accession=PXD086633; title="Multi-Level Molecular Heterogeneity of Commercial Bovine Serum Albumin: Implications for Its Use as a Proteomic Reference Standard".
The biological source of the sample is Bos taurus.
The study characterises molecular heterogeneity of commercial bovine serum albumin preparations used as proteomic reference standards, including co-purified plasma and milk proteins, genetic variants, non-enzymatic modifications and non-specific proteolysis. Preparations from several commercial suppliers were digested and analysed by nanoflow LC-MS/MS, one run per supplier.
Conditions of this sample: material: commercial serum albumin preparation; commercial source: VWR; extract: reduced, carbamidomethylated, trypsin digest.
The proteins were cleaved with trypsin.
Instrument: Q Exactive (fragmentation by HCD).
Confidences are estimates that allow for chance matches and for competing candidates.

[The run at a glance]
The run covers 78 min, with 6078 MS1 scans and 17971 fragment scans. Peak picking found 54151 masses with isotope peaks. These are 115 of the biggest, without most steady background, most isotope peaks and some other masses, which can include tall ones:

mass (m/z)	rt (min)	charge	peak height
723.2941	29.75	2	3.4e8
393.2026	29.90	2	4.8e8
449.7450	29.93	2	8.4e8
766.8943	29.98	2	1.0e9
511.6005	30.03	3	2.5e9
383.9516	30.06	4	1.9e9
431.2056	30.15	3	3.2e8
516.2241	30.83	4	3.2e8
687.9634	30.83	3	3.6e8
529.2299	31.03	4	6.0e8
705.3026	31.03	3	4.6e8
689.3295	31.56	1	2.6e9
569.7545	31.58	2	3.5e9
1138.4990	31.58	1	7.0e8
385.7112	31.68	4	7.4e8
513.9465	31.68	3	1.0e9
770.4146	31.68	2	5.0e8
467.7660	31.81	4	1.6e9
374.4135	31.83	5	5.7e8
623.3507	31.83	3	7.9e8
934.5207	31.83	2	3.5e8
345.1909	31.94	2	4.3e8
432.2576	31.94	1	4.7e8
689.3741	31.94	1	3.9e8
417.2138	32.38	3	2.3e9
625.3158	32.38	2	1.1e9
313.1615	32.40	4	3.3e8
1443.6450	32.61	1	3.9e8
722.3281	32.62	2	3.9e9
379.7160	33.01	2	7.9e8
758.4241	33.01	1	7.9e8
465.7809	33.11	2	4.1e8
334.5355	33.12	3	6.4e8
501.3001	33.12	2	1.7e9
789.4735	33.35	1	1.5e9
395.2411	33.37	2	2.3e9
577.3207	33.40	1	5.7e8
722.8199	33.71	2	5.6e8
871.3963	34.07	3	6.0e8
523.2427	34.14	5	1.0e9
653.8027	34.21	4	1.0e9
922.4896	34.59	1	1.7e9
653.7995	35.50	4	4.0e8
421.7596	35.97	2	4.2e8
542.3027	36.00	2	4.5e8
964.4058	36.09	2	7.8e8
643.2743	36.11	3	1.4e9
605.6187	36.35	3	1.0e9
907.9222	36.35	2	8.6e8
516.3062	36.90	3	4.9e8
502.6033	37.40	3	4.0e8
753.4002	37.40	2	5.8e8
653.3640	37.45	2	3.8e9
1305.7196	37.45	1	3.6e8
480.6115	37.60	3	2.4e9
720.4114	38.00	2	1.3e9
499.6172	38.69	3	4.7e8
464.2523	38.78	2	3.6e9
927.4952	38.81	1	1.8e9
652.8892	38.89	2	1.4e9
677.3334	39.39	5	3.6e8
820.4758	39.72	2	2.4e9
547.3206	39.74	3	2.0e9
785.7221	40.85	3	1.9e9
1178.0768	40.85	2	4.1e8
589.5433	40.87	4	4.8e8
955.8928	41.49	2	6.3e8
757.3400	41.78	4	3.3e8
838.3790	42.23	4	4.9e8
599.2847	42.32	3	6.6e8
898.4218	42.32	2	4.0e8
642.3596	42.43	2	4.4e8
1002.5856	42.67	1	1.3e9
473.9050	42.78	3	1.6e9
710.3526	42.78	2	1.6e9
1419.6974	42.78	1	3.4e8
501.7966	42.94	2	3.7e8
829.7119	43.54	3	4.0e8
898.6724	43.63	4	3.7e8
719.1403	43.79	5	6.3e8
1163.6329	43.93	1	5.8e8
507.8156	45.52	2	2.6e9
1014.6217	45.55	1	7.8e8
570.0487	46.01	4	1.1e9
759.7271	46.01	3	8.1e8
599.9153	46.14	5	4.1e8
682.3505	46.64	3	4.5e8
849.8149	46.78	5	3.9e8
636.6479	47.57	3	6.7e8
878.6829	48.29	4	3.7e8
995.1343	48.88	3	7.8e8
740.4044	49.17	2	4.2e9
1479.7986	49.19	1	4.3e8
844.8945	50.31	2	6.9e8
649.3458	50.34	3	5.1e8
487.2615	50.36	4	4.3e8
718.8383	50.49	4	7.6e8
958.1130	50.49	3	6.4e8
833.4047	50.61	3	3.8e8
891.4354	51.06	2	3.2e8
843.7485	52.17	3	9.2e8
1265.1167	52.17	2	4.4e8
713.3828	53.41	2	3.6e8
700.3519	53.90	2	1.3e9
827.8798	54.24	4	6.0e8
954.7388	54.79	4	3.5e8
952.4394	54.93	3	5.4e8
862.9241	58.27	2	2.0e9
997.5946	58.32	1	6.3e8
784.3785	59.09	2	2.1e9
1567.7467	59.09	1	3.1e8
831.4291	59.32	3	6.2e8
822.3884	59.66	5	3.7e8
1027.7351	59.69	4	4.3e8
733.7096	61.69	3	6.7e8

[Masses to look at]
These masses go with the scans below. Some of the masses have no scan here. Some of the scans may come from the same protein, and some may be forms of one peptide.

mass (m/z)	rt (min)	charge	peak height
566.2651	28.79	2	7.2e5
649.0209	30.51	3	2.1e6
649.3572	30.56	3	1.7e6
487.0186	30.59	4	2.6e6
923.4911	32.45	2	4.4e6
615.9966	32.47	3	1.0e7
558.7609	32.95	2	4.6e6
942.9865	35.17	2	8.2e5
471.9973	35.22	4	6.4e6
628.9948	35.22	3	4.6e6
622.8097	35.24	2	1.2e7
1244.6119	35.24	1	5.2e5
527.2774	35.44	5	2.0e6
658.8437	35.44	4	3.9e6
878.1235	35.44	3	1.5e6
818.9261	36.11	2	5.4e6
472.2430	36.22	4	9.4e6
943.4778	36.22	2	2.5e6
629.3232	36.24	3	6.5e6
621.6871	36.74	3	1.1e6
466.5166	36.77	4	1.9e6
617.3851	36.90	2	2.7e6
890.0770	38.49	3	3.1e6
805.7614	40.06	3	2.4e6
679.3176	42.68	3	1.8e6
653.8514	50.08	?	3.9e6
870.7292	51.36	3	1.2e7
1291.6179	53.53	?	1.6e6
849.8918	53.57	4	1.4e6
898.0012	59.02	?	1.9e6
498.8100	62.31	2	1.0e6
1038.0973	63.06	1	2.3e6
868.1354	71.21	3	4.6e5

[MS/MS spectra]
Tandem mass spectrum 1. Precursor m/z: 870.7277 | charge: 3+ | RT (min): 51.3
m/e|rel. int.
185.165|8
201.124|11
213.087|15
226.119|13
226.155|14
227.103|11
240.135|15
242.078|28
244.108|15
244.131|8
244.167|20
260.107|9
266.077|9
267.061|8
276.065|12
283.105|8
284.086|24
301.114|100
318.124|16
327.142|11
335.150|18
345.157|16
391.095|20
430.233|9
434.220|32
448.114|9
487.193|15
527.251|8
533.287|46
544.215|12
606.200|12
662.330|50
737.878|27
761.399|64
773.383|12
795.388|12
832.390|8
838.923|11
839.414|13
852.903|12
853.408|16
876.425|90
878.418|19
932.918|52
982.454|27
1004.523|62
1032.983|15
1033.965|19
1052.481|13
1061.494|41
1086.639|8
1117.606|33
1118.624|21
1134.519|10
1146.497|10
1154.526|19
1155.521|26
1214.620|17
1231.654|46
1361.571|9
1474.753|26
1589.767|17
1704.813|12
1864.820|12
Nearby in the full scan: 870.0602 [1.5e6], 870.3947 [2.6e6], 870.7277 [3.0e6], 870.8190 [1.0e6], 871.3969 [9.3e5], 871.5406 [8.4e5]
Annotated peaks:
201.124: TV internal
244.108: WG internal
244.131: KD internal
260.107: VC(+57.02) internal
276.065: C(+57.02)D internal
283.105: b3-H2O
284.086: b3-NH3
301.114: b3
318.124: y2-NH3
335.150: y2
345.157: WGT internal
391.095: C(+57.02)DD internal
434.220: y3
448.114: C(+57.02)DDG internal
487.193: b4
533.287: y4
544.215: b5
662.330: y5
737.878: y12^2
761.399: y6
795.388: y13^2
852.903: y14^2
853.408: y14^2 13C
876.425: y7
932.918: y15^2
982.454: y16^2
1004.523: y8
1032.983: y17^2
1052.481: y18-H2O^2
1061.494: y18^2
1117.606: y9
1154.526: y19^2
1214.620: y10-NH3
1231.654: y10
1474.753: y12
1589.767: y13
1704.813: y14
1864.820: y15
Putative IDs:
* NGEWGTVC(+57.02)DDGWNLKDVEVVC(+57.02)R with an M+2 precursor	secure, 99%
Source protein: CD5 molecule like (CD5L, A6QNW7)

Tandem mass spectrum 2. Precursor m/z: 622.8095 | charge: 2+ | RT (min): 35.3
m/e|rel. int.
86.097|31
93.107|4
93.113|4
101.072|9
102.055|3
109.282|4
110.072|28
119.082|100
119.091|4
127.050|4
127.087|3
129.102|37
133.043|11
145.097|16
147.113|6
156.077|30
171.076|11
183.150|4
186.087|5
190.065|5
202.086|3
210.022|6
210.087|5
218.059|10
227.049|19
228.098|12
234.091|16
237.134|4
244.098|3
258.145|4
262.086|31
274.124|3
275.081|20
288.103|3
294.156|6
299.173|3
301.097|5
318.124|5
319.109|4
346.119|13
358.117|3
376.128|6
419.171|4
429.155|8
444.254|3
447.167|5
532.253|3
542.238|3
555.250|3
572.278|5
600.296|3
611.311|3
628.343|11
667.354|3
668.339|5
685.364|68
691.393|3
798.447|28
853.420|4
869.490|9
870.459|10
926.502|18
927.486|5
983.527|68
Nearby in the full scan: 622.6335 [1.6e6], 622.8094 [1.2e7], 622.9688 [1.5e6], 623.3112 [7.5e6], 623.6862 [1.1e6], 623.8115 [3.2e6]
Annotated peaks:
86.097: L/I immonium
102.055: E immonium
133.043: C(cam) immonium
186.087: GGA internal
190.065: C(+57.02)G-CO internal
218.059: C(+57.02)G internal
234.091: a2
262.086: b2
275.081: C(+57.02)GG internal
299.173: GGAI internal
301.097: b3-H2O
319.109: b3
346.119: C(+57.02)GGA internal
358.117: b4-H2O
376.128: b4
419.171: a5
429.155: b5-H2O
447.167: b5
542.238: b6-H2O
572.278: y11^2
611.311: y5-NH3
628.343: y5
667.354: y6-H2O
668.339: y6-NH3
685.364: y6
798.447: y7
869.490: y8
926.502: y9
983.527: y10
Putative IDs:
* TC(+57.02)GGAIGPRENL	secure, 99%
Source protein: Spleen trypsin inhibitor I (P04815)

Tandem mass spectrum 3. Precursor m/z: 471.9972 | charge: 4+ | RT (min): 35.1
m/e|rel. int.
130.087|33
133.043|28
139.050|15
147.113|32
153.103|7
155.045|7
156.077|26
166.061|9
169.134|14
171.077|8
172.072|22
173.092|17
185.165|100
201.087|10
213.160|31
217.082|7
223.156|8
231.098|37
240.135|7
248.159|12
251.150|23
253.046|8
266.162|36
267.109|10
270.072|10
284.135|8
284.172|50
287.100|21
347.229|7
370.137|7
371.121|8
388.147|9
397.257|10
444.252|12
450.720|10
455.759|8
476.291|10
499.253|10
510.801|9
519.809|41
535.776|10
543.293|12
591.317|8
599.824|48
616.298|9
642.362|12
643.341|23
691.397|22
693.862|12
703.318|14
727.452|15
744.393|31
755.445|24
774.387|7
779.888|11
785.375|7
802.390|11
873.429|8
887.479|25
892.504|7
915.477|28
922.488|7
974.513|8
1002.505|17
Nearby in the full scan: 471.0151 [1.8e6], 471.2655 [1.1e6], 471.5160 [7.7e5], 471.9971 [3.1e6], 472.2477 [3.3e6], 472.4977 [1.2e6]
Annotated peaks:
130.087: y1-NH3
133.043: C(cam) immonium
147.113: y1
185.165: a2
213.160: b2
266.162: y2-H2O
284.172: y2
287.100: NGD internal
388.147: NGDT internal
397.257: y3
476.291: y8^2
499.253: b5
510.801: y9-H2O^2
519.809: y9^2
599.824: y10^2
643.341: y11^2
693.862: y12^2
779.888: y14^2
Putative IDs:
* LVNGDTSC(+57.02)SGRLEVLHK	secure, 99%
Source protein: CD5 molecule like (CD5L, A6QNW7)

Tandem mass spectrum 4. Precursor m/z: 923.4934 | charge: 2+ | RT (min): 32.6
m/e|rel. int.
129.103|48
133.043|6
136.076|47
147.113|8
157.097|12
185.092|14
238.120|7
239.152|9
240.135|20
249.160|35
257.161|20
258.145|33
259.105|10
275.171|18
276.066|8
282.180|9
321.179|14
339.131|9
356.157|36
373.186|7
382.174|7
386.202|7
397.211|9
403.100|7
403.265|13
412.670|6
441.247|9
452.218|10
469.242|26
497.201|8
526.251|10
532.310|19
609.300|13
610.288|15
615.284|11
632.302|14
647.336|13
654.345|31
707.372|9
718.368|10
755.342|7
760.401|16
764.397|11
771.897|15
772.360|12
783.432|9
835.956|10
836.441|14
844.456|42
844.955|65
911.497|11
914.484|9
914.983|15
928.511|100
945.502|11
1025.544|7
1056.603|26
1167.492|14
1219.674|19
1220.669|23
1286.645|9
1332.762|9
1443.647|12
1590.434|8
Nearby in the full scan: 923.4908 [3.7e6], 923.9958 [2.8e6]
Annotated peaks:
129.103: y1-H2O
136.076: Y immonium
147.113: y1
157.097: PS-CO internal
185.092: PS internal
238.120: b3-H2O
257.161: y2-H2O
258.145: y2-NH3
259.105: SGN internal
275.171: y2
282.180: PLA internal
356.157: PSGN internal
382.174: b5-H2O
386.202: EKQ internal
397.211: PLAD internal
403.265: y3
469.242: PSGNL internal
497.201: b6-NH3
526.251: PLADE internal
532.310: y4
609.300: b7-H2O
610.288: b7-NH3
632.302: PSGNLY internal
647.336: y5
654.345: PLADEK internal
718.368: y6
772.360: b8-H2O
835.956: y15-NH3^2
844.456: y15^2
844.955: y15^2 13C
911.497: y8-NH3
914.484: prec-H2O^2
914.983: prec-NH3^2
928.511: y8
1056.603: y9
1219.674: y10
1220.669: y10 13C
1332.762: y11
Putative IDs:
* GTPSGNLYKPLADEKQK	secure, 99%
Source protein: CD5 molecule like (CD5L, A6QNW7)

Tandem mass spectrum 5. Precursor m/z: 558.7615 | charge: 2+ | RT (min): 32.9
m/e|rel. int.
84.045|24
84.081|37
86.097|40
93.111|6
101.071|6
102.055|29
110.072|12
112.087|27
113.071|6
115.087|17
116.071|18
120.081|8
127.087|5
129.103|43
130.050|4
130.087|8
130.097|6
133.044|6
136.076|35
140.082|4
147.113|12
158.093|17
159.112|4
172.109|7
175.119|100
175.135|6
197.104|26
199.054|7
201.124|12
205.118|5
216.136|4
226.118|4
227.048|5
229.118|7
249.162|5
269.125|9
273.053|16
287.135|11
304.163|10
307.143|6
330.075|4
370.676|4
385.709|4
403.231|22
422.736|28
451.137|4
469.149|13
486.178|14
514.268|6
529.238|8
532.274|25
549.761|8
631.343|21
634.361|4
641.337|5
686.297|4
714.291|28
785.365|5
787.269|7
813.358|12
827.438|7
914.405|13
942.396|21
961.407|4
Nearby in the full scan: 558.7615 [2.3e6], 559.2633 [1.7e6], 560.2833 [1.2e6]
Annotated peaks:
84.045: E-H2O immonium
102.055: E immonium
112.087: R-NH3 immonium
158.093: y1-NH3
175.119: y1
201.124: VE-CO internal
229.118: VE internal
273.053: b2
287.135: y2-NH3
304.163: y2
330.075: b3
385.709: y6-NH3^2
403.231: y3
422.736: y7^2
469.149: b4-NH3
486.178: b4
514.268: y4-H2O
532.274: y4
549.761: prec-H2O^2
631.343: y5
686.297: a6
714.291: b6
785.365: a7
813.358: b7
827.438: y7-NH3
914.405: a8
942.396: b8
Putative IDs:
* C(+39.99)EGRVEVER	favoured, 75%
* another sequence or form	outside chance, 25%
Source protein: CD5 molecule like (CD5L, A6QNW7), if the peptide is right

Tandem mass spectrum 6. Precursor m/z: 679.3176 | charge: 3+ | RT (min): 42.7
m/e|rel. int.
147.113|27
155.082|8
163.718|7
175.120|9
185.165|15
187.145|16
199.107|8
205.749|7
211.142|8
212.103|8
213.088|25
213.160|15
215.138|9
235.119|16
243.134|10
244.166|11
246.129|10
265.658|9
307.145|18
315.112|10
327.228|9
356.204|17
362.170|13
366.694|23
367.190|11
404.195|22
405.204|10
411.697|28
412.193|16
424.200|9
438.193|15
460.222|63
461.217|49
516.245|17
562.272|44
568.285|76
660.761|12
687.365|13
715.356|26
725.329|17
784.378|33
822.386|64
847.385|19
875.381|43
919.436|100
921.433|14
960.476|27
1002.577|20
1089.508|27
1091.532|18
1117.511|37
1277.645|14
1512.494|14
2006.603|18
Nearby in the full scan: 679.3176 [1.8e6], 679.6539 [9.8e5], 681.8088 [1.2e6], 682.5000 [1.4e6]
Annotated peaks:
147.113: y1
155.082: GP internal
213.088: PD internal
215.138: LE-CO internal
243.134: LE internal
307.145: y2
315.112: GPC(+57.02) internal
356.204: b3
362.170: PYT internal
404.195: y3
411.697: y7^2
438.193: b7^2
460.222: y8^2
461.217: y4
516.245: PPYTG internal
562.272: y5
568.285: b5
715.356: b6
725.329: y6
822.386: y7
847.385: a7
875.381: b7
919.436: y8
1117.511: b9
Putative IDs:
* AQRPDFC(+57.02)LEPPYTGPC(+57.02)K	secure, 99%
Source protein: Spleen trypsin inhibitor I (P04815)

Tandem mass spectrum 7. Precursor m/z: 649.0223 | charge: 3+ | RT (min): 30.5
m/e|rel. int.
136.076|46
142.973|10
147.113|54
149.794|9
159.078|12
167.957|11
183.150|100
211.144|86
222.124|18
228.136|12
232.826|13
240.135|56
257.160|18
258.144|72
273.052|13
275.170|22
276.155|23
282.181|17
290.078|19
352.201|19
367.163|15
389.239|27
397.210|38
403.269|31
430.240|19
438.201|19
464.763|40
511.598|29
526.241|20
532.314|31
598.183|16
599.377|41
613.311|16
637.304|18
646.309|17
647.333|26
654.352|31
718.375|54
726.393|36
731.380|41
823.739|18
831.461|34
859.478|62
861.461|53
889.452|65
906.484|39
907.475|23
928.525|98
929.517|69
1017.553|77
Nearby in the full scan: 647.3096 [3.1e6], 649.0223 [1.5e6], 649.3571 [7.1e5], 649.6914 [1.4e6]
Annotated peaks:
136.076: Y immonium
147.113: y1
159.078: b2
183.150: PL-CO internal
211.144: PL internal
228.136: a3
257.160: y2-H2O
258.144: y2-NH3
275.170: y2
282.181: PLA internal
397.210: PLAD internal
403.269: y3
464.763: y8^2
532.314: y4
613.311: b6
647.333: y5
654.352: PLADEK internal
718.375: y6
726.393: b7
831.461: y7
861.461: a8
889.452: b8
928.525: y8
1017.553: b9
Putative IDs:
* GTPSRNLYKPLADEKQK	secure, 99%
Source protein: CD5 molecule like (CD5L, A6QNW7)

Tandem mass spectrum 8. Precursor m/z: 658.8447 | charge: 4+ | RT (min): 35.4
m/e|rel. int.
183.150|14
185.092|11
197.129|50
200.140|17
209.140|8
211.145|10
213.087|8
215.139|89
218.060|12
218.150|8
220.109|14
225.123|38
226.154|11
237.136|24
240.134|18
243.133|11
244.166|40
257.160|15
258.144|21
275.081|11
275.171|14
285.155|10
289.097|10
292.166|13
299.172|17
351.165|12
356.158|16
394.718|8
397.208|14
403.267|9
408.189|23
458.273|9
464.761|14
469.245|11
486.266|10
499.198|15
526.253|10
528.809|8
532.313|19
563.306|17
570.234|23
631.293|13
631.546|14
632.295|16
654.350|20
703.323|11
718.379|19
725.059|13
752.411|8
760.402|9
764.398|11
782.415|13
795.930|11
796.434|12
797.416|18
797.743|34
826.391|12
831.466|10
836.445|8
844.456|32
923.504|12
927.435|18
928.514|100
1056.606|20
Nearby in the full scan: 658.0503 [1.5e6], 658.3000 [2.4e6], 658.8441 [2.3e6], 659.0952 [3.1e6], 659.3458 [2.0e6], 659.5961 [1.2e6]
Against scan 4, this peptide measures about 786.38 Da heavier. The peaks in common include that scan's y2, y3, y4, y6, y8, y9 and y15^2.
Annotated peaks:
183.150: PL-CO internal
185.092: PS internal
200.140: AK internal
211.145: PL internal
215.139: a2
218.060: GC(+57.02) internal
225.123: b2-H2O
226.154: KP internal
243.133: b2
257.160: y2-H2O
258.144: y2-NH3
275.081: GC(+57.02)G internal
275.171: y2
285.155: GNL internal
289.097: C(+57.02)GA internal
292.166: YK internal
356.158: PSGN internal
397.208: PLAD internal
403.267: y3
464.761: y8^2
469.245: PSGNL internal
499.198: b5-H2O
526.253: PLADE internal
528.809: y9^2
532.313: y4
563.306: y15^3
570.234: b6-H2O
654.350: prec-H2O^4
718.379: y6
725.059: y21^3
752.411: y13^2
795.930: y14^2
796.434: y14^2 13C
797.416: y23^3
797.743: y23^3 13C
826.391: b9-H2O
831.466: y7
844.456: y15^2
923.504: y17^2
927.435: b10-H2O
928.514: y8
1056.606: y9
Putative IDs:
* ELGC(+57.02)GAAKGTPSGNLYKPLADEKQK	secure, 99%
Source protein: CD5 molecule like (CD5L, A6QNW7)

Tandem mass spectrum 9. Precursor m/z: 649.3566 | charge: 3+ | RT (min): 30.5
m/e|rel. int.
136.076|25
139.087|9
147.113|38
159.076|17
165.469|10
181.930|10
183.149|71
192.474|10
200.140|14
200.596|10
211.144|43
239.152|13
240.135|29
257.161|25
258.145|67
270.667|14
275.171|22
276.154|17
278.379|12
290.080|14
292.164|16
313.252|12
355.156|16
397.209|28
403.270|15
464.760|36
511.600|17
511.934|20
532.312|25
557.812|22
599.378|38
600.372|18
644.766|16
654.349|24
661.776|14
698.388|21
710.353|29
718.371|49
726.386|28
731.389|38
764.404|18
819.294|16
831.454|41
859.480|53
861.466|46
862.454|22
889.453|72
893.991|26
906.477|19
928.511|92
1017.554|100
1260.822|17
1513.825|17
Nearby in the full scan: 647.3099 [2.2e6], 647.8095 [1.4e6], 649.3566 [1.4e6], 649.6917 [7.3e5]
Annotated peaks:
136.076: Y immonium
147.113: y1
159.076: b2
183.149: PL-CO internal
211.144: PL internal
257.161: y2-H2O
258.145: y2-NH3
275.171: y2
292.164: YK internal
397.209: PLAD internal
403.270: y3
464.760: y8^2
532.312: y4
557.812: b10^2
654.349: PLADEK internal
718.371: y6
726.386: b7
831.454: y7
889.453: b8
893.991: y15^2
928.511: y8
1017.554: b9
Putative IDs:
* GTPSRNLYKPLADEKQK with an M+1 precursor	secure, 99%
Source protein: CD5 molecule like (CD5L, A6QNW7)

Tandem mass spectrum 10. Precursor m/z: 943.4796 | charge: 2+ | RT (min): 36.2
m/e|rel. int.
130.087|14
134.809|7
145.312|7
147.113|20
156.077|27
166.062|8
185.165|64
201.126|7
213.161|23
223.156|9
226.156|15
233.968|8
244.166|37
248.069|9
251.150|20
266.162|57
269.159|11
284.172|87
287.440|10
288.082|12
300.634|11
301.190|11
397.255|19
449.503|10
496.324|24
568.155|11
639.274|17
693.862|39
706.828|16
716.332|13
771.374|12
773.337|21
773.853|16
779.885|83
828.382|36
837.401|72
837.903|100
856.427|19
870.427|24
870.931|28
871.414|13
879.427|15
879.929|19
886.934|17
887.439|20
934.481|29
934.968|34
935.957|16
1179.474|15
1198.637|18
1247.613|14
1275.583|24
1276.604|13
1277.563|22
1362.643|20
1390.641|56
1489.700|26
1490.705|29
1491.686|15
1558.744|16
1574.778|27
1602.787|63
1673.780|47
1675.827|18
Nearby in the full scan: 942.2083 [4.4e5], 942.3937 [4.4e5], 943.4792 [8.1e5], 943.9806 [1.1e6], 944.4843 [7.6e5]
Against scan 3, the neutral mass is about 0.98 Da heavier. Recurring here: scan 3's b2, y1, y2, y3, y12^2 and y14^2.
Annotated peaks:
130.087: y1-NH3
147.113: y1
185.165: a2
213.161: b2
223.156: LH-CO internal
248.069: SC(+57.02) internal
251.150: LH internal
266.162: y2-H2O
284.172: y2
288.082: N(+0.98)GD internal
397.255: y3
496.324: y4
693.862: y12^2
771.374: y14-NH3^2
779.885: y14^2
837.401: y15^2
837.903: y15^2 13C
870.427: b16^2
870.931: b16^2 13C
886.934: y16^2
887.439: y16^2 13C
934.481: prec-H2O^2
934.968: prec-NH3^2
1198.637: y10
1390.641: b13
1489.700: b14
1490.705: b14 13C
1574.778: a15
1602.787: b15
1673.780: y15
Putative IDs:
* LVN(+0.98)GDTSC(+57.02)SGRLEVLHK	secure, 99%
Source protein: CD5 molecule like (CD5L, A6QNW7)

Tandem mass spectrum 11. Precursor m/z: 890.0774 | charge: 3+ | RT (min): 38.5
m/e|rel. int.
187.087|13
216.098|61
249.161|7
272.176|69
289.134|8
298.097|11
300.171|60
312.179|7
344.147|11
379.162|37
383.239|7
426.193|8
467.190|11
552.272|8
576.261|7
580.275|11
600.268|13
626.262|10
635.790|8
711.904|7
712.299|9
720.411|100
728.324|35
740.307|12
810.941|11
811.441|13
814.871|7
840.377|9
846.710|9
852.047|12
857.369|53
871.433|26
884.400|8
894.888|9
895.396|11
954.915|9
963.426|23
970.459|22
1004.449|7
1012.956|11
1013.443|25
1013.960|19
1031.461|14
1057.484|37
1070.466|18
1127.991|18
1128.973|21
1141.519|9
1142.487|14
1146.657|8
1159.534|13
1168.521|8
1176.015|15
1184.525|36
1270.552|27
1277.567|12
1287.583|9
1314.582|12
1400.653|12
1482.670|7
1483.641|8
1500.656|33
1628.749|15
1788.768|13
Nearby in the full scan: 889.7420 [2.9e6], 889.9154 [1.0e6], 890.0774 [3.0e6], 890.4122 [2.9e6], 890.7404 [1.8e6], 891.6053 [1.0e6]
Annotated peaks:
216.098: QS internal
272.176: a2
289.134: C(+57.02)K internal
298.097: HC(+57.02) internal
300.171: b2
312.179: y2
344.147: LDD internal
426.193: HC(+57.02)K internal
467.190: DDVH internal
600.268: y4
728.324: y5
814.871: y13^2
840.377: b14-H2O^2
852.047: y20^3
857.369: y6
894.888: y14^2
895.396: y14^2 13C
954.915: y15-NH3^2
963.426: y15^2
970.459: y7
1004.449: y16-NH3^2
1012.956: y16^2
1057.484: y8
1070.466: y17^2
1127.991: y18^2
1168.521: y9-NH3
1176.015: y19-NH3^2
1184.525: y19^2
1277.567: y20^2
1314.582: y10
1482.670: b12
1483.641: y12-NH3
1500.656: y12
1628.749: y13
1788.768: y14
Putative IDs:
* IWLDDVHC(+57.02)KGEEQSLEQC(+57.02)QHR with an M+1 precursor	secure, 99%
Source protein: CD5 molecule like (CD5L, A6QNW7)

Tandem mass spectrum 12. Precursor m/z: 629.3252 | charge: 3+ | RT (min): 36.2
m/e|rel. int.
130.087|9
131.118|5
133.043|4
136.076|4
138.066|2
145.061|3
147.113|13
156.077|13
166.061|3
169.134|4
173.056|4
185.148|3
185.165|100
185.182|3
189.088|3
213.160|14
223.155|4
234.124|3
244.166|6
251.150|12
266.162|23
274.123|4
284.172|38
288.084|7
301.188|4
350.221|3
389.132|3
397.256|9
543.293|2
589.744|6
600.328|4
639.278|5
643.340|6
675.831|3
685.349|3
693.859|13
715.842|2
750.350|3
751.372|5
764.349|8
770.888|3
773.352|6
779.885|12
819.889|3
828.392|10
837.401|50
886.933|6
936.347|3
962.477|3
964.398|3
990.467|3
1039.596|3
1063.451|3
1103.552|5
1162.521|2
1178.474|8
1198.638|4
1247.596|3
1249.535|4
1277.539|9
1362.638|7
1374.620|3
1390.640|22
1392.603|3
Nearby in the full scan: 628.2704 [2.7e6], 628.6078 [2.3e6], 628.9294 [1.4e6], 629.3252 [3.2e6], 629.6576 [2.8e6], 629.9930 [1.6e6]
The same neutral mass as scan 10, in a different charge state and at about the same time. The peaks in common include scan 10's y1, y2, y3, y10, y12^2, y14^2, y15^2 and y16^2.
Annotated peaks:
130.087: y1-NH3
133.043: C(cam) immonium
145.061: SG internal
147.113: y1
173.056: N(+0.98)G internal
185.165: a2
189.088: TS internal
213.160: b2
223.155: LH-CO internal
251.150: LH internal
266.162: y2-H2O
284.172: y2
288.084: N(+0.98)GD internal
350.221: VLH internal
389.132: N(+0.98)GDT internal
397.256: y3
643.340: y11^2
685.349: y12-NH3^2
693.859: y12^2
751.372: y13^2
770.888: y14-H2O^2
779.885: y14^2
828.392: y15-H2O^2
837.401: y15^2
886.933: y16^2
1198.638: y10
1362.638: a13
1390.640: b13
Putative IDs:
* LVN(+0.98)GDTSC(+57.02)SGRLEVLHK	secure, 99%
Source protein: CD5 molecule like (CD5L, A6QNW7)

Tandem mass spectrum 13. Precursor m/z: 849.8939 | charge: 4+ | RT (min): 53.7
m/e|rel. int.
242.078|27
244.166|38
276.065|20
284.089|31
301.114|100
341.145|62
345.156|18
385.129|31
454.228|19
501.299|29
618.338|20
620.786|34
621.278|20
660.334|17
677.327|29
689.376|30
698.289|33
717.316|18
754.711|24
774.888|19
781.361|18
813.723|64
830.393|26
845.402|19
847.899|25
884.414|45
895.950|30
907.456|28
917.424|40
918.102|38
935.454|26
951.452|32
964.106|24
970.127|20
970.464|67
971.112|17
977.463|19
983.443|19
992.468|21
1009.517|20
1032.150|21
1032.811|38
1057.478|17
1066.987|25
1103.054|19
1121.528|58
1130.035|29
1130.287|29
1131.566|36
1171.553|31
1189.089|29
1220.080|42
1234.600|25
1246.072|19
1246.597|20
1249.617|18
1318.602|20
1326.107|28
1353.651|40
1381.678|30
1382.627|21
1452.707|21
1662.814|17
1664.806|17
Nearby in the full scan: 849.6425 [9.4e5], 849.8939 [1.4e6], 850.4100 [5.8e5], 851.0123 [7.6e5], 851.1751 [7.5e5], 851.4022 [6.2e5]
Annotated peaks:
284.089: b3-NH3
301.114: b3
345.156: WGT internal
660.334: y12^2
884.414: y23^3
895.950: y16^2
917.424: y24^3
970.127: y26^3
970.464: y26^3 13C
1009.517: y18^2
1032.150: y27^3
1121.528: y10
1246.072: y22^2
1326.107: y23^2
1662.814: y15
Putative IDs:
* NGEWGTVC(+57.02)DDGWNLKDVEVVC(+57.02)RELGC(+57.02)GAAK with an M+2 precursor	favoured, 80%
* NGEWGTVC(+57.02)DDGWN(+0.98)LKDVEVVC(+57.02)RELGC(+57.02)GAAK with an M+1 precursor	outside chance, 5%
Deamidation and a 13C precursor both add about 1 Da.
Source protein: CD5 molecule like (CD5L, A6QNW7)

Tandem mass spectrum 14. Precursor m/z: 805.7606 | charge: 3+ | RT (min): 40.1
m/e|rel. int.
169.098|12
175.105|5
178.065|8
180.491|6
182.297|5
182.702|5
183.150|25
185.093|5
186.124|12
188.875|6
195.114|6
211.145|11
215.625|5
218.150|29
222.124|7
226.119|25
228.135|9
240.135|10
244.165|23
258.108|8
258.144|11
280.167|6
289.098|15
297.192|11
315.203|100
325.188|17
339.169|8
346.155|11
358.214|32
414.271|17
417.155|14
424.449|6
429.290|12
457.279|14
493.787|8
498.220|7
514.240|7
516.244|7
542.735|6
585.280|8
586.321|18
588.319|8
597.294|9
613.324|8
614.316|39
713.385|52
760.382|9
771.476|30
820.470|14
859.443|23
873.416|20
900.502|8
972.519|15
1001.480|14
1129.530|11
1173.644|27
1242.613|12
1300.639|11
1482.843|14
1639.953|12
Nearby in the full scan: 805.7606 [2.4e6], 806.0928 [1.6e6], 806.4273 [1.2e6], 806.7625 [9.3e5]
Annotated peaks:
169.098: PA internal
183.150: PI-CO internal
185.093: b3-H2O^2
186.124: GK internal
211.145: PI internal
218.150: y2
228.135: QV internal
240.135: b2-H2O
258.108: EQ internal
258.144: b2
289.098: C(+57.02)Q internal
297.192: y3-H2O
315.203: y3
346.155: C(+57.02)GK internal
358.214: PIF internal
414.271: y4
417.155: C(+57.02)QQ internal
457.279: PIFV internal
498.220: b4-NH3
586.321: a5
597.294: b5-NH3
614.316: b5
713.385: b6
771.476: y7
873.416: b7
1001.480: b8
1129.530: b9
1173.644: y11
1242.613: b10
Putative IDs:
* KEEQVVC(+57.02)QQLGC(+57.02)GKPIFVPAK	secure, 99%
Source protein: CD5 molecule like (CD5L, A6QNW7)

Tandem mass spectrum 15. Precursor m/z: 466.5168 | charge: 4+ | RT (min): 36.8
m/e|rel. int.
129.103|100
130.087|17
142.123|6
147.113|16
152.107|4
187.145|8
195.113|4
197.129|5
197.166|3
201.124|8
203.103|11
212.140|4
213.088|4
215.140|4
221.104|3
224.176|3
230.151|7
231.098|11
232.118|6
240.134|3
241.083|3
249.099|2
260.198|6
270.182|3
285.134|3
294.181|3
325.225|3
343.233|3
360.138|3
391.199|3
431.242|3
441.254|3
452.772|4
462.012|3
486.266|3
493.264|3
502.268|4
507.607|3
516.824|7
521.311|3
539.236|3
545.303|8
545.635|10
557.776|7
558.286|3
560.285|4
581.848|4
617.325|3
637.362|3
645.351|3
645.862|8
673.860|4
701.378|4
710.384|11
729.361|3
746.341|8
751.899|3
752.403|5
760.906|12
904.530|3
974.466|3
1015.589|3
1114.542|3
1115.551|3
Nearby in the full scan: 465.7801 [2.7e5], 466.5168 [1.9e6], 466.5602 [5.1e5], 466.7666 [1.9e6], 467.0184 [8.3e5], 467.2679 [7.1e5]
Annotated peaks:
129.103: y1-H2O
130.087: y1-NH3
147.113: y1
212.140: b2-H2O
230.151: b2
260.198: y2
325.225: b3-H2O
343.233: b3
360.138: TEE internal
441.254: y14^4
452.772: y7^2
462.012: prec-H2O^4
486.266: b12^3
507.607: y12^3
516.824: y8^2
521.311: y4
545.303: y13^3
545.635: y13^3 13C
645.862: y10^2
701.378: y11-H2O^2
710.384: y11^2
751.899: y12-H2O^2
752.403: y12-NH3^2
760.906: y12^2
904.530: y7
Putative IDs:
* TKLTEEEKNRLNFLK	secure, 99%
Source protein: Alpha-S2-casein (CSN1S2, P02663)

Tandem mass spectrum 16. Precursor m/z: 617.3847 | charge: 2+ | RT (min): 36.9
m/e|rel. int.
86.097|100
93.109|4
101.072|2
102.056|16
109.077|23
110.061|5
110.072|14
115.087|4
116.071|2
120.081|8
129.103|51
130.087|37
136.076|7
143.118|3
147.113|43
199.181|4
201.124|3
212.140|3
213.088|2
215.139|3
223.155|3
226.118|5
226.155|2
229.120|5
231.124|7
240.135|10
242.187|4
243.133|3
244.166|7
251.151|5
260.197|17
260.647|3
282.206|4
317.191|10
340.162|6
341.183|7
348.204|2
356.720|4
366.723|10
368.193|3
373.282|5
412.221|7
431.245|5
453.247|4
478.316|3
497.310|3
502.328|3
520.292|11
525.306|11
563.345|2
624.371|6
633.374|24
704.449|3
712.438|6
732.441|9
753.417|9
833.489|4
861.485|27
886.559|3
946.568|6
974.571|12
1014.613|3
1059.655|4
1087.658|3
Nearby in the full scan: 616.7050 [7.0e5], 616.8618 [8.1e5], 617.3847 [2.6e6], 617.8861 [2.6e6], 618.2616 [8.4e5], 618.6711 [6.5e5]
Annotated peaks:
86.097: L/I immonium
102.056: E immonium
120.081: F immonium
129.103: y1-H2O
130.087: y1-NH3
147.113: y1
215.139: EL-CO internal
242.187: y2-H2O
243.133: EL internal
260.197: y2
366.723: b6^2
373.282: y3
431.245: b7^2
502.328: y4
704.449: a6
732.441: b6
833.489: a7
861.485: b7
946.568: a8
974.571: b8
1059.655: a9
1087.658: b9
Putative IDs:
* TNKFIKELIK	probable, 90%
Source protein: Rho GTPase-activating protein 10 (ARHGAP10, Q08DP6)

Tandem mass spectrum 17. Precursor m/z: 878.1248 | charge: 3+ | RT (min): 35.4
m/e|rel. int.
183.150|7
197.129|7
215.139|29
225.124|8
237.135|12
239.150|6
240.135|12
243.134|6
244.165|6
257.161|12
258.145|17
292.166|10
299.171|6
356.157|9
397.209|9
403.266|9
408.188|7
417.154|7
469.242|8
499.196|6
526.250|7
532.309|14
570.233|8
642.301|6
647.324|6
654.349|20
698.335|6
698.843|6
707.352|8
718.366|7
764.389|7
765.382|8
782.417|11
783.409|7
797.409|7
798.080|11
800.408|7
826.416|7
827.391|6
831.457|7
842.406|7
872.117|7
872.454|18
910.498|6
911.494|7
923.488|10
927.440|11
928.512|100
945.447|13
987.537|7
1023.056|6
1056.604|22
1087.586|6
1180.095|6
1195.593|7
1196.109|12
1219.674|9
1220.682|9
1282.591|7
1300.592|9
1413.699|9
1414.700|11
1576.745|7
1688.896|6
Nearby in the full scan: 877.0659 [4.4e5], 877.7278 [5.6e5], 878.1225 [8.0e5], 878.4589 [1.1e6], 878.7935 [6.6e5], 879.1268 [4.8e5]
Same neutral mass as scan 8, at another charge and at about the same time. Recurring here: that scan's y3, y4, y6, y7, y8, y9, y17^2 and y23^3.
Annotated peaks:
215.139: a2
225.124: b2-H2O
243.134: b2
257.161: y2-H2O
258.145: y2-NH3
292.166: YK internal
356.157: PSGN internal
397.209: PLAD internal
403.266: y3
469.242: PSGNL internal
499.196: b5-H2O
526.250: PLADE internal
532.309: y4
570.233: b6-H2O
654.349: PLADEK internal
698.335: b15-H2O^2
698.843: b15-H2O^2 13C
707.352: b15^2
718.366: y6
797.409: y23^3
831.457: y7
872.117: prec-H2O^3
872.454: prec-H2O^3 13C
910.498: y8-H2O
911.494: y8-H2O 13C
923.488: y17^2
927.440: b10-H2O
928.512: y8
945.447: b10
987.537: y18^2
1023.056: y19^2
1056.604: y9
1219.674: y10
1220.682: y10 13C
1282.591: b14-H2O
1300.592: b14
1576.745: b16
Putative IDs:
* ELGC(+57.02)GAAKGTPSGNLYKPLADEKQK	secure, 99%
Source protein: CD5 molecule like (CD5L, A6QNW7)

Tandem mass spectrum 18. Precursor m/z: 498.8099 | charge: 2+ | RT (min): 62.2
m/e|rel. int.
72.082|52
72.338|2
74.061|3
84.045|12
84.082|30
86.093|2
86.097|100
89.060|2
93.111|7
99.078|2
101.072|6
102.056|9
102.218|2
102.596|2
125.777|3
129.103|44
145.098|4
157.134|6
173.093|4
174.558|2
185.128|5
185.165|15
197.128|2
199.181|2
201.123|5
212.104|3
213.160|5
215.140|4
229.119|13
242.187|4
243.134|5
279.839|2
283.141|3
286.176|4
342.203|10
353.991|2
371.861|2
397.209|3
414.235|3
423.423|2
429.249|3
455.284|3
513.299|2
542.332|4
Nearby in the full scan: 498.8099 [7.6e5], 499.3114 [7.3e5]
Annotated peaks: none made
Putative IDs: unknown

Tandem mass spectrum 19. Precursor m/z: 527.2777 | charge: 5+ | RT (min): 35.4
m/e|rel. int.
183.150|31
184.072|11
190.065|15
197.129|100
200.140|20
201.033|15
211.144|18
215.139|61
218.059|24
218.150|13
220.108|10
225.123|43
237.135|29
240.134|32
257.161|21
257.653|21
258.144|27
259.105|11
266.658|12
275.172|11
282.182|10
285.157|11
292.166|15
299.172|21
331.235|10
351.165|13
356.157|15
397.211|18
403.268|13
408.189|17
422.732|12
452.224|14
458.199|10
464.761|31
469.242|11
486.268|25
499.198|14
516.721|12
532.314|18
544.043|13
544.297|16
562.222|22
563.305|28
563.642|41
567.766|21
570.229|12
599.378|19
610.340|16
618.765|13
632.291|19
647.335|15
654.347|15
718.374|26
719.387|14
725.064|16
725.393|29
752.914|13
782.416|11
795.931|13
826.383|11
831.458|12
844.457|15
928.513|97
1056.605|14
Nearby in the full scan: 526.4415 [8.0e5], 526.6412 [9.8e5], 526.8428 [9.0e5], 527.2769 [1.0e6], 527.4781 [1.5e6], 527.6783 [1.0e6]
Same neutral mass as scan 17, at another charge and at about the same time. Shared peaks include scan 17's y3, y4, y6, y7, y8 and y9.
Annotated peaks:
215.139: a2
225.123: b2-H2O
257.161: y2-H2O
257.653: y4-H2O^2
258.144: y2-NH3
259.105: SGN internal
266.658: y4^2
275.172: y2
282.182: PLA internal
285.157: GNL internal
356.157: PSGN internal
397.211: PLAD internal
403.268: y3
464.761: y8^2
469.242: PSGNL internal
499.198: b5-H2O
532.314: y4
563.305: y15^3
563.642: y15^3 13C
570.229: b6-H2O
610.340: y10^2
647.335: y5
654.347: PLADEK internal
718.374: y6
725.064: y21^3
725.393: y21^3 13C
795.931: y14^2
826.383: b9-H2O
831.458: y7
844.457: y15^2
928.513: y8
1056.605: y9
Putative IDs:
* ELGC(+57.02)GAAKGTPSGNLYKPLADEKQK	secure, 99%
Source protein: CD5 molecule like (CD5L, A6QNW7)

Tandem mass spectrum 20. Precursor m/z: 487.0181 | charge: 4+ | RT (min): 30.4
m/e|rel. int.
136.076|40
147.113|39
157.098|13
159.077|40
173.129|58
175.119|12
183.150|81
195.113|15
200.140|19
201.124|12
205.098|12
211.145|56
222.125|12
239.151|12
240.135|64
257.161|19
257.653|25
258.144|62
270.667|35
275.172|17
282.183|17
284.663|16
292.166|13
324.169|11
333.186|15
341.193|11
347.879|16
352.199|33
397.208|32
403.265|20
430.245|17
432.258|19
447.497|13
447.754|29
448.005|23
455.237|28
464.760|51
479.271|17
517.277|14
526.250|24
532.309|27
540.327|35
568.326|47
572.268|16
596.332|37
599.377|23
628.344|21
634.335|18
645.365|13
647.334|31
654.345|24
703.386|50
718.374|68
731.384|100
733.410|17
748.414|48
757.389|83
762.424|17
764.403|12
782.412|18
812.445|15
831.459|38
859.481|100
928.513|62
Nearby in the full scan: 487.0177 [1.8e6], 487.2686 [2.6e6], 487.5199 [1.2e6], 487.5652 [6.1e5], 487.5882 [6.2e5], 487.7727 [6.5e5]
Same neutral mass as scan 7, at another charge and at about the same time. Recurring here: that scan's y2, y3, y4, y5, y6, y7, y8 and y8^2.
Annotated peaks:
136.076: Y immonium
147.113: y1
159.077: b2
257.161: y2-H2O
257.653: y4-H2O^2
258.144: y2-NH3
275.172: y2
282.183: PLA internal
324.169: y5^2
341.193: PSR internal
397.208: PLAD internal
403.265: y3
455.237: PSRN internal
464.760: y8^2
526.250: PLADE internal
532.309: y4
596.332: y15^3
647.334: y5
654.345: PLADEK internal
718.374: y6
731.384: PSRNLY internal
831.459: y7
928.513: y8
Putative IDs:
* GTPSRNLYKPLADEKQK	secure, 99%
Source protein: CD5 molecule like (CD5L, A6QNW7)

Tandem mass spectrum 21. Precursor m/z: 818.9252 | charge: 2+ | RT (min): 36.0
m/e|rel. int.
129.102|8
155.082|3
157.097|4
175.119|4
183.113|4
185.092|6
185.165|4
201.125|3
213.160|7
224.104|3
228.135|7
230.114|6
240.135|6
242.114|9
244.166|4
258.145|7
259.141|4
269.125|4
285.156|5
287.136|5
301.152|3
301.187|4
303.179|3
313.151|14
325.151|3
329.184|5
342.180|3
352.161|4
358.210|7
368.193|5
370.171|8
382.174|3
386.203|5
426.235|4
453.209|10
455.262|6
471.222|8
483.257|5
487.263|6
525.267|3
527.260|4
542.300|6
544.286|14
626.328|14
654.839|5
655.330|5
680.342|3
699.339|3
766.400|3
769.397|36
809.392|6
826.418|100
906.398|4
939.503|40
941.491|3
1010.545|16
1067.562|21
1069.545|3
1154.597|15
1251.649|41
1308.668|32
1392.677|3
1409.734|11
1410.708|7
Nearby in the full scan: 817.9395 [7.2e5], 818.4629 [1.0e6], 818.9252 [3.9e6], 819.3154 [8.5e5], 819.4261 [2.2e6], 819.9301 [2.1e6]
Annotated peaks:
129.102: GV-CO internal
155.082: GP internal
157.097: GV internal
175.119: y1
183.113: VT-H2O internal
185.092: PS internal
201.125: VT internal
224.104: GPS-H2O internal
228.135: b3
240.135: GVT-H2O internal
242.114: GPS internal
258.145: GVT internal
301.187: a4
303.179: y3
313.151: PSGA internal
329.184: b4
358.210: a5
368.193: b5-H2O
370.171: QGPS internal
386.203: b5
426.235: PSGAI internal
455.262: a6
483.257: b6
487.263: y5
527.260: y6-NH3
544.286: y6
626.328: y14^2
654.839: y15^2
680.342: b9-H2O
769.397: y8
809.392: y9-NH3
826.418: y9
939.503: y10
1010.545: y11
1067.562: y12
1154.597: y13
1251.649: y14
1308.668: y15
1392.677: y16-NH3
Putative IDs:
* AGVTGPSGAIGPQGPSGAR	secure, 99%
Source protein: Conglutinin (CGN1, P23805)

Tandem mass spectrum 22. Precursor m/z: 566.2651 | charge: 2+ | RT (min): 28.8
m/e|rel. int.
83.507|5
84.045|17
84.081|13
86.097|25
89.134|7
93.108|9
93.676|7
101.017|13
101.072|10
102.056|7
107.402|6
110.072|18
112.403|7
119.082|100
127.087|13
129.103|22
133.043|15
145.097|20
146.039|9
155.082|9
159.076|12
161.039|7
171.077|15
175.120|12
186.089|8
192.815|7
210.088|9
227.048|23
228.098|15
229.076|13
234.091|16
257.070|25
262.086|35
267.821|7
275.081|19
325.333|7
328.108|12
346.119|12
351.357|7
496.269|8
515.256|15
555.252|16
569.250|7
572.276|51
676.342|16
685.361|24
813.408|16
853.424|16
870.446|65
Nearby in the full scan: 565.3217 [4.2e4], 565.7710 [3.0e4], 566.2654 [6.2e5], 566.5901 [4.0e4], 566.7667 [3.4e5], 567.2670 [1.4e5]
Relative to scan 2, the neutral mass is about 113.09 Da lighter. Shared peaks include that scan's b2. Shifted by that mass: that scan's y5 to 515.256 (y4 here), y6 to 572.276 (y5 here), y7 to 685.361 (y6 here), y9 to 813.408 (y8 here), y10 to 870.446 (y9 here).
Annotated peaks:
84.045: E-H2O immonium
86.097: L/I immonium
102.056: E immonium
133.043: C(cam) immonium
186.089: GGA internal
234.091: a2
262.086: b2
275.081: C(+57.02)GG internal
346.119: C(+57.02)GGA internal
515.256: y4
555.252: y5-NH3
572.276: y5
685.361: y6
813.408: y8
853.424: y9-NH3
870.446: y9
Putative IDs:
* TC(+57.02)GGAIGPREN	secure, 99%
Source protein: Spleen trypsin inhibitor I (P04815)

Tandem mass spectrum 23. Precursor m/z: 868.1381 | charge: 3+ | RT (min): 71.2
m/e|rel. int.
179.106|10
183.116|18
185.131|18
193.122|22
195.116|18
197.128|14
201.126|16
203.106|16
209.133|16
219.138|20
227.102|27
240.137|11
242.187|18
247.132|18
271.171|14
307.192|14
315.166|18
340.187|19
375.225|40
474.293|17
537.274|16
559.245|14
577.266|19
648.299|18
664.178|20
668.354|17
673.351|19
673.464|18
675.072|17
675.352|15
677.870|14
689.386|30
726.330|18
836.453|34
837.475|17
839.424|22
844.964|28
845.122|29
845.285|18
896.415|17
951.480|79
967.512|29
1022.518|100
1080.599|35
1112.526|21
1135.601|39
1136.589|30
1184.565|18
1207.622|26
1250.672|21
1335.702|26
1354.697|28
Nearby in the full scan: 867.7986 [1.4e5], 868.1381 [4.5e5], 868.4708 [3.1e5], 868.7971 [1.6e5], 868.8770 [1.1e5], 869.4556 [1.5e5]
Annotated peaks:
242.187: b2
315.166: TNV internal
340.187: PEL internal
375.225: y3
474.293: y4
689.386: y6
836.453: y7
951.480: y8
967.512: b9
1022.518: y9
1080.599: b10
1135.601: y10
Putative IDs:
* LKPELAGEELWSLLADFTNVVEK with an M+1 precursor	secure, 99%
Source protein: Afamin (AFM, G3MYZ3)

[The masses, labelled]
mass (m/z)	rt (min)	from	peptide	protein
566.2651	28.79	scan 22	TC(+57.02)GGAIGPREN	Spleen trypsin inhibitor I (P04815)
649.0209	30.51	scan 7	GTPSRNLYKPLADEKQK	CD5L
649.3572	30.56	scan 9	GTPSRNLYKPLADEKQK with an M+1 precursor	CD5L
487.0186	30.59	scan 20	GTPSRNLYKPLADEKQK	CD5L
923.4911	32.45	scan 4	GTPSGNLYKPLADEKQK	CD5L
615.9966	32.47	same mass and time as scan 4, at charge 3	GTPSGNLYKPLADEKQK	CD5L
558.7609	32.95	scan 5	C(+39.99)EGRVEVER (uncertain)	CD5L, if the peptide is right
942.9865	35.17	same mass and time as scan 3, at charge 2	LVNGDTSC(+57.02)SGRLEVLHK	CD5L
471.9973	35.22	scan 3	LVNGDTSC(+57.02)SGRLEVLHK	CD5L
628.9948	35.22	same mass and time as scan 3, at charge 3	LVNGDTSC(+57.02)SGRLEVLHK	CD5L
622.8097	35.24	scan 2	TC(+57.02)GGAIGPRENL	Spleen trypsin inhibitor I (P04815)
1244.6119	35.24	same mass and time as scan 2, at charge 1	TC(+57.02)GGAIGPRENL	Spleen trypsin inhibitor I (P04815)
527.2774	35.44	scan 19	ELGC(+57.02)GAAKGTPSGNLYKPLADEKQK	CD5L
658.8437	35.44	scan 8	ELGC(+57.02)GAAKGTPSGNLYKPLADEKQK	CD5L
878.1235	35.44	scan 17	ELGC(+57.02)GAAKGTPSGNLYKPLADEKQK	CD5L
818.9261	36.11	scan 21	AGVTGPSGAIGPQGPSGAR	CGN1
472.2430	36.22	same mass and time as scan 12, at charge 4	LVN(+0.98)GDTSC(+57.02)SGRLEVLHK	CD5L
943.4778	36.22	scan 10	LVN(+0.98)GDTSC(+57.02)SGRLEVLHK	CD5L
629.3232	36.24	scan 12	LVN(+0.98)GDTSC(+57.02)SGRLEVLHK	CD5L
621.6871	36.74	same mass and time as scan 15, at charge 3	TKLTEEEKNRLNFLK	CSN1S2
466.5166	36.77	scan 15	TKLTEEEKNRLNFLK	CSN1S2
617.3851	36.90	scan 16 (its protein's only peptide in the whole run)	TNKFIKELIK	ARHGAP10 (rests on one peptide)
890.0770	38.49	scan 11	IWLDDVHC(+57.02)KGEEQSLEQC(+57.02)QHR with an M+1 precursor	CD5L
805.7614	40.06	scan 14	KEEQVVC(+57.02)QQLGC(+57.02)GKPIFVPAK	CD5L
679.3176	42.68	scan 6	AQRPDFC(+57.02)LEPPYTGPC(+57.02)K	Spleen trypsin inhibitor I (P04815)
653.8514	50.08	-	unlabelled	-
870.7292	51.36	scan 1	NGEWGTVC(+57.02)DDGWNLKDVEVVC(+57.02)R with an M+2 precursor	CD5L
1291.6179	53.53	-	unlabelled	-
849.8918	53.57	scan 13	NGEWGTVC(+57.02)DDGWNLKDVEVVC(+57.02)RELGC(+57.02)GAAK with an M+2 precursor (uncertain)	CD5L
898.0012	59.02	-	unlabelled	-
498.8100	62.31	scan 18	unlabelled	-
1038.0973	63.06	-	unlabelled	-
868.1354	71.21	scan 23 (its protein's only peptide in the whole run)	LKPELAGEELWSLLADFTNVVEK with an M+1 precursor	AFM (rests on one peptide)

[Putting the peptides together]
- Scans 1, 3, 4, 7, 8, 9, 10, 11, 12, 13, 14, 17, 19 and 20: 8 peptides of CD5 molecule like (CD5L, A6QNW7). These scans cover residues 42-88, 180-196, 345-361, 375-395 and 407-427 of its 451 residues. Scan 5 may belong here too.
- Scans 2, 6 and 22: 3 peptides of Spleen trypsin inhibitor I (P04815). These scans cover residues 34-50 and 89-100 of its 100 residues.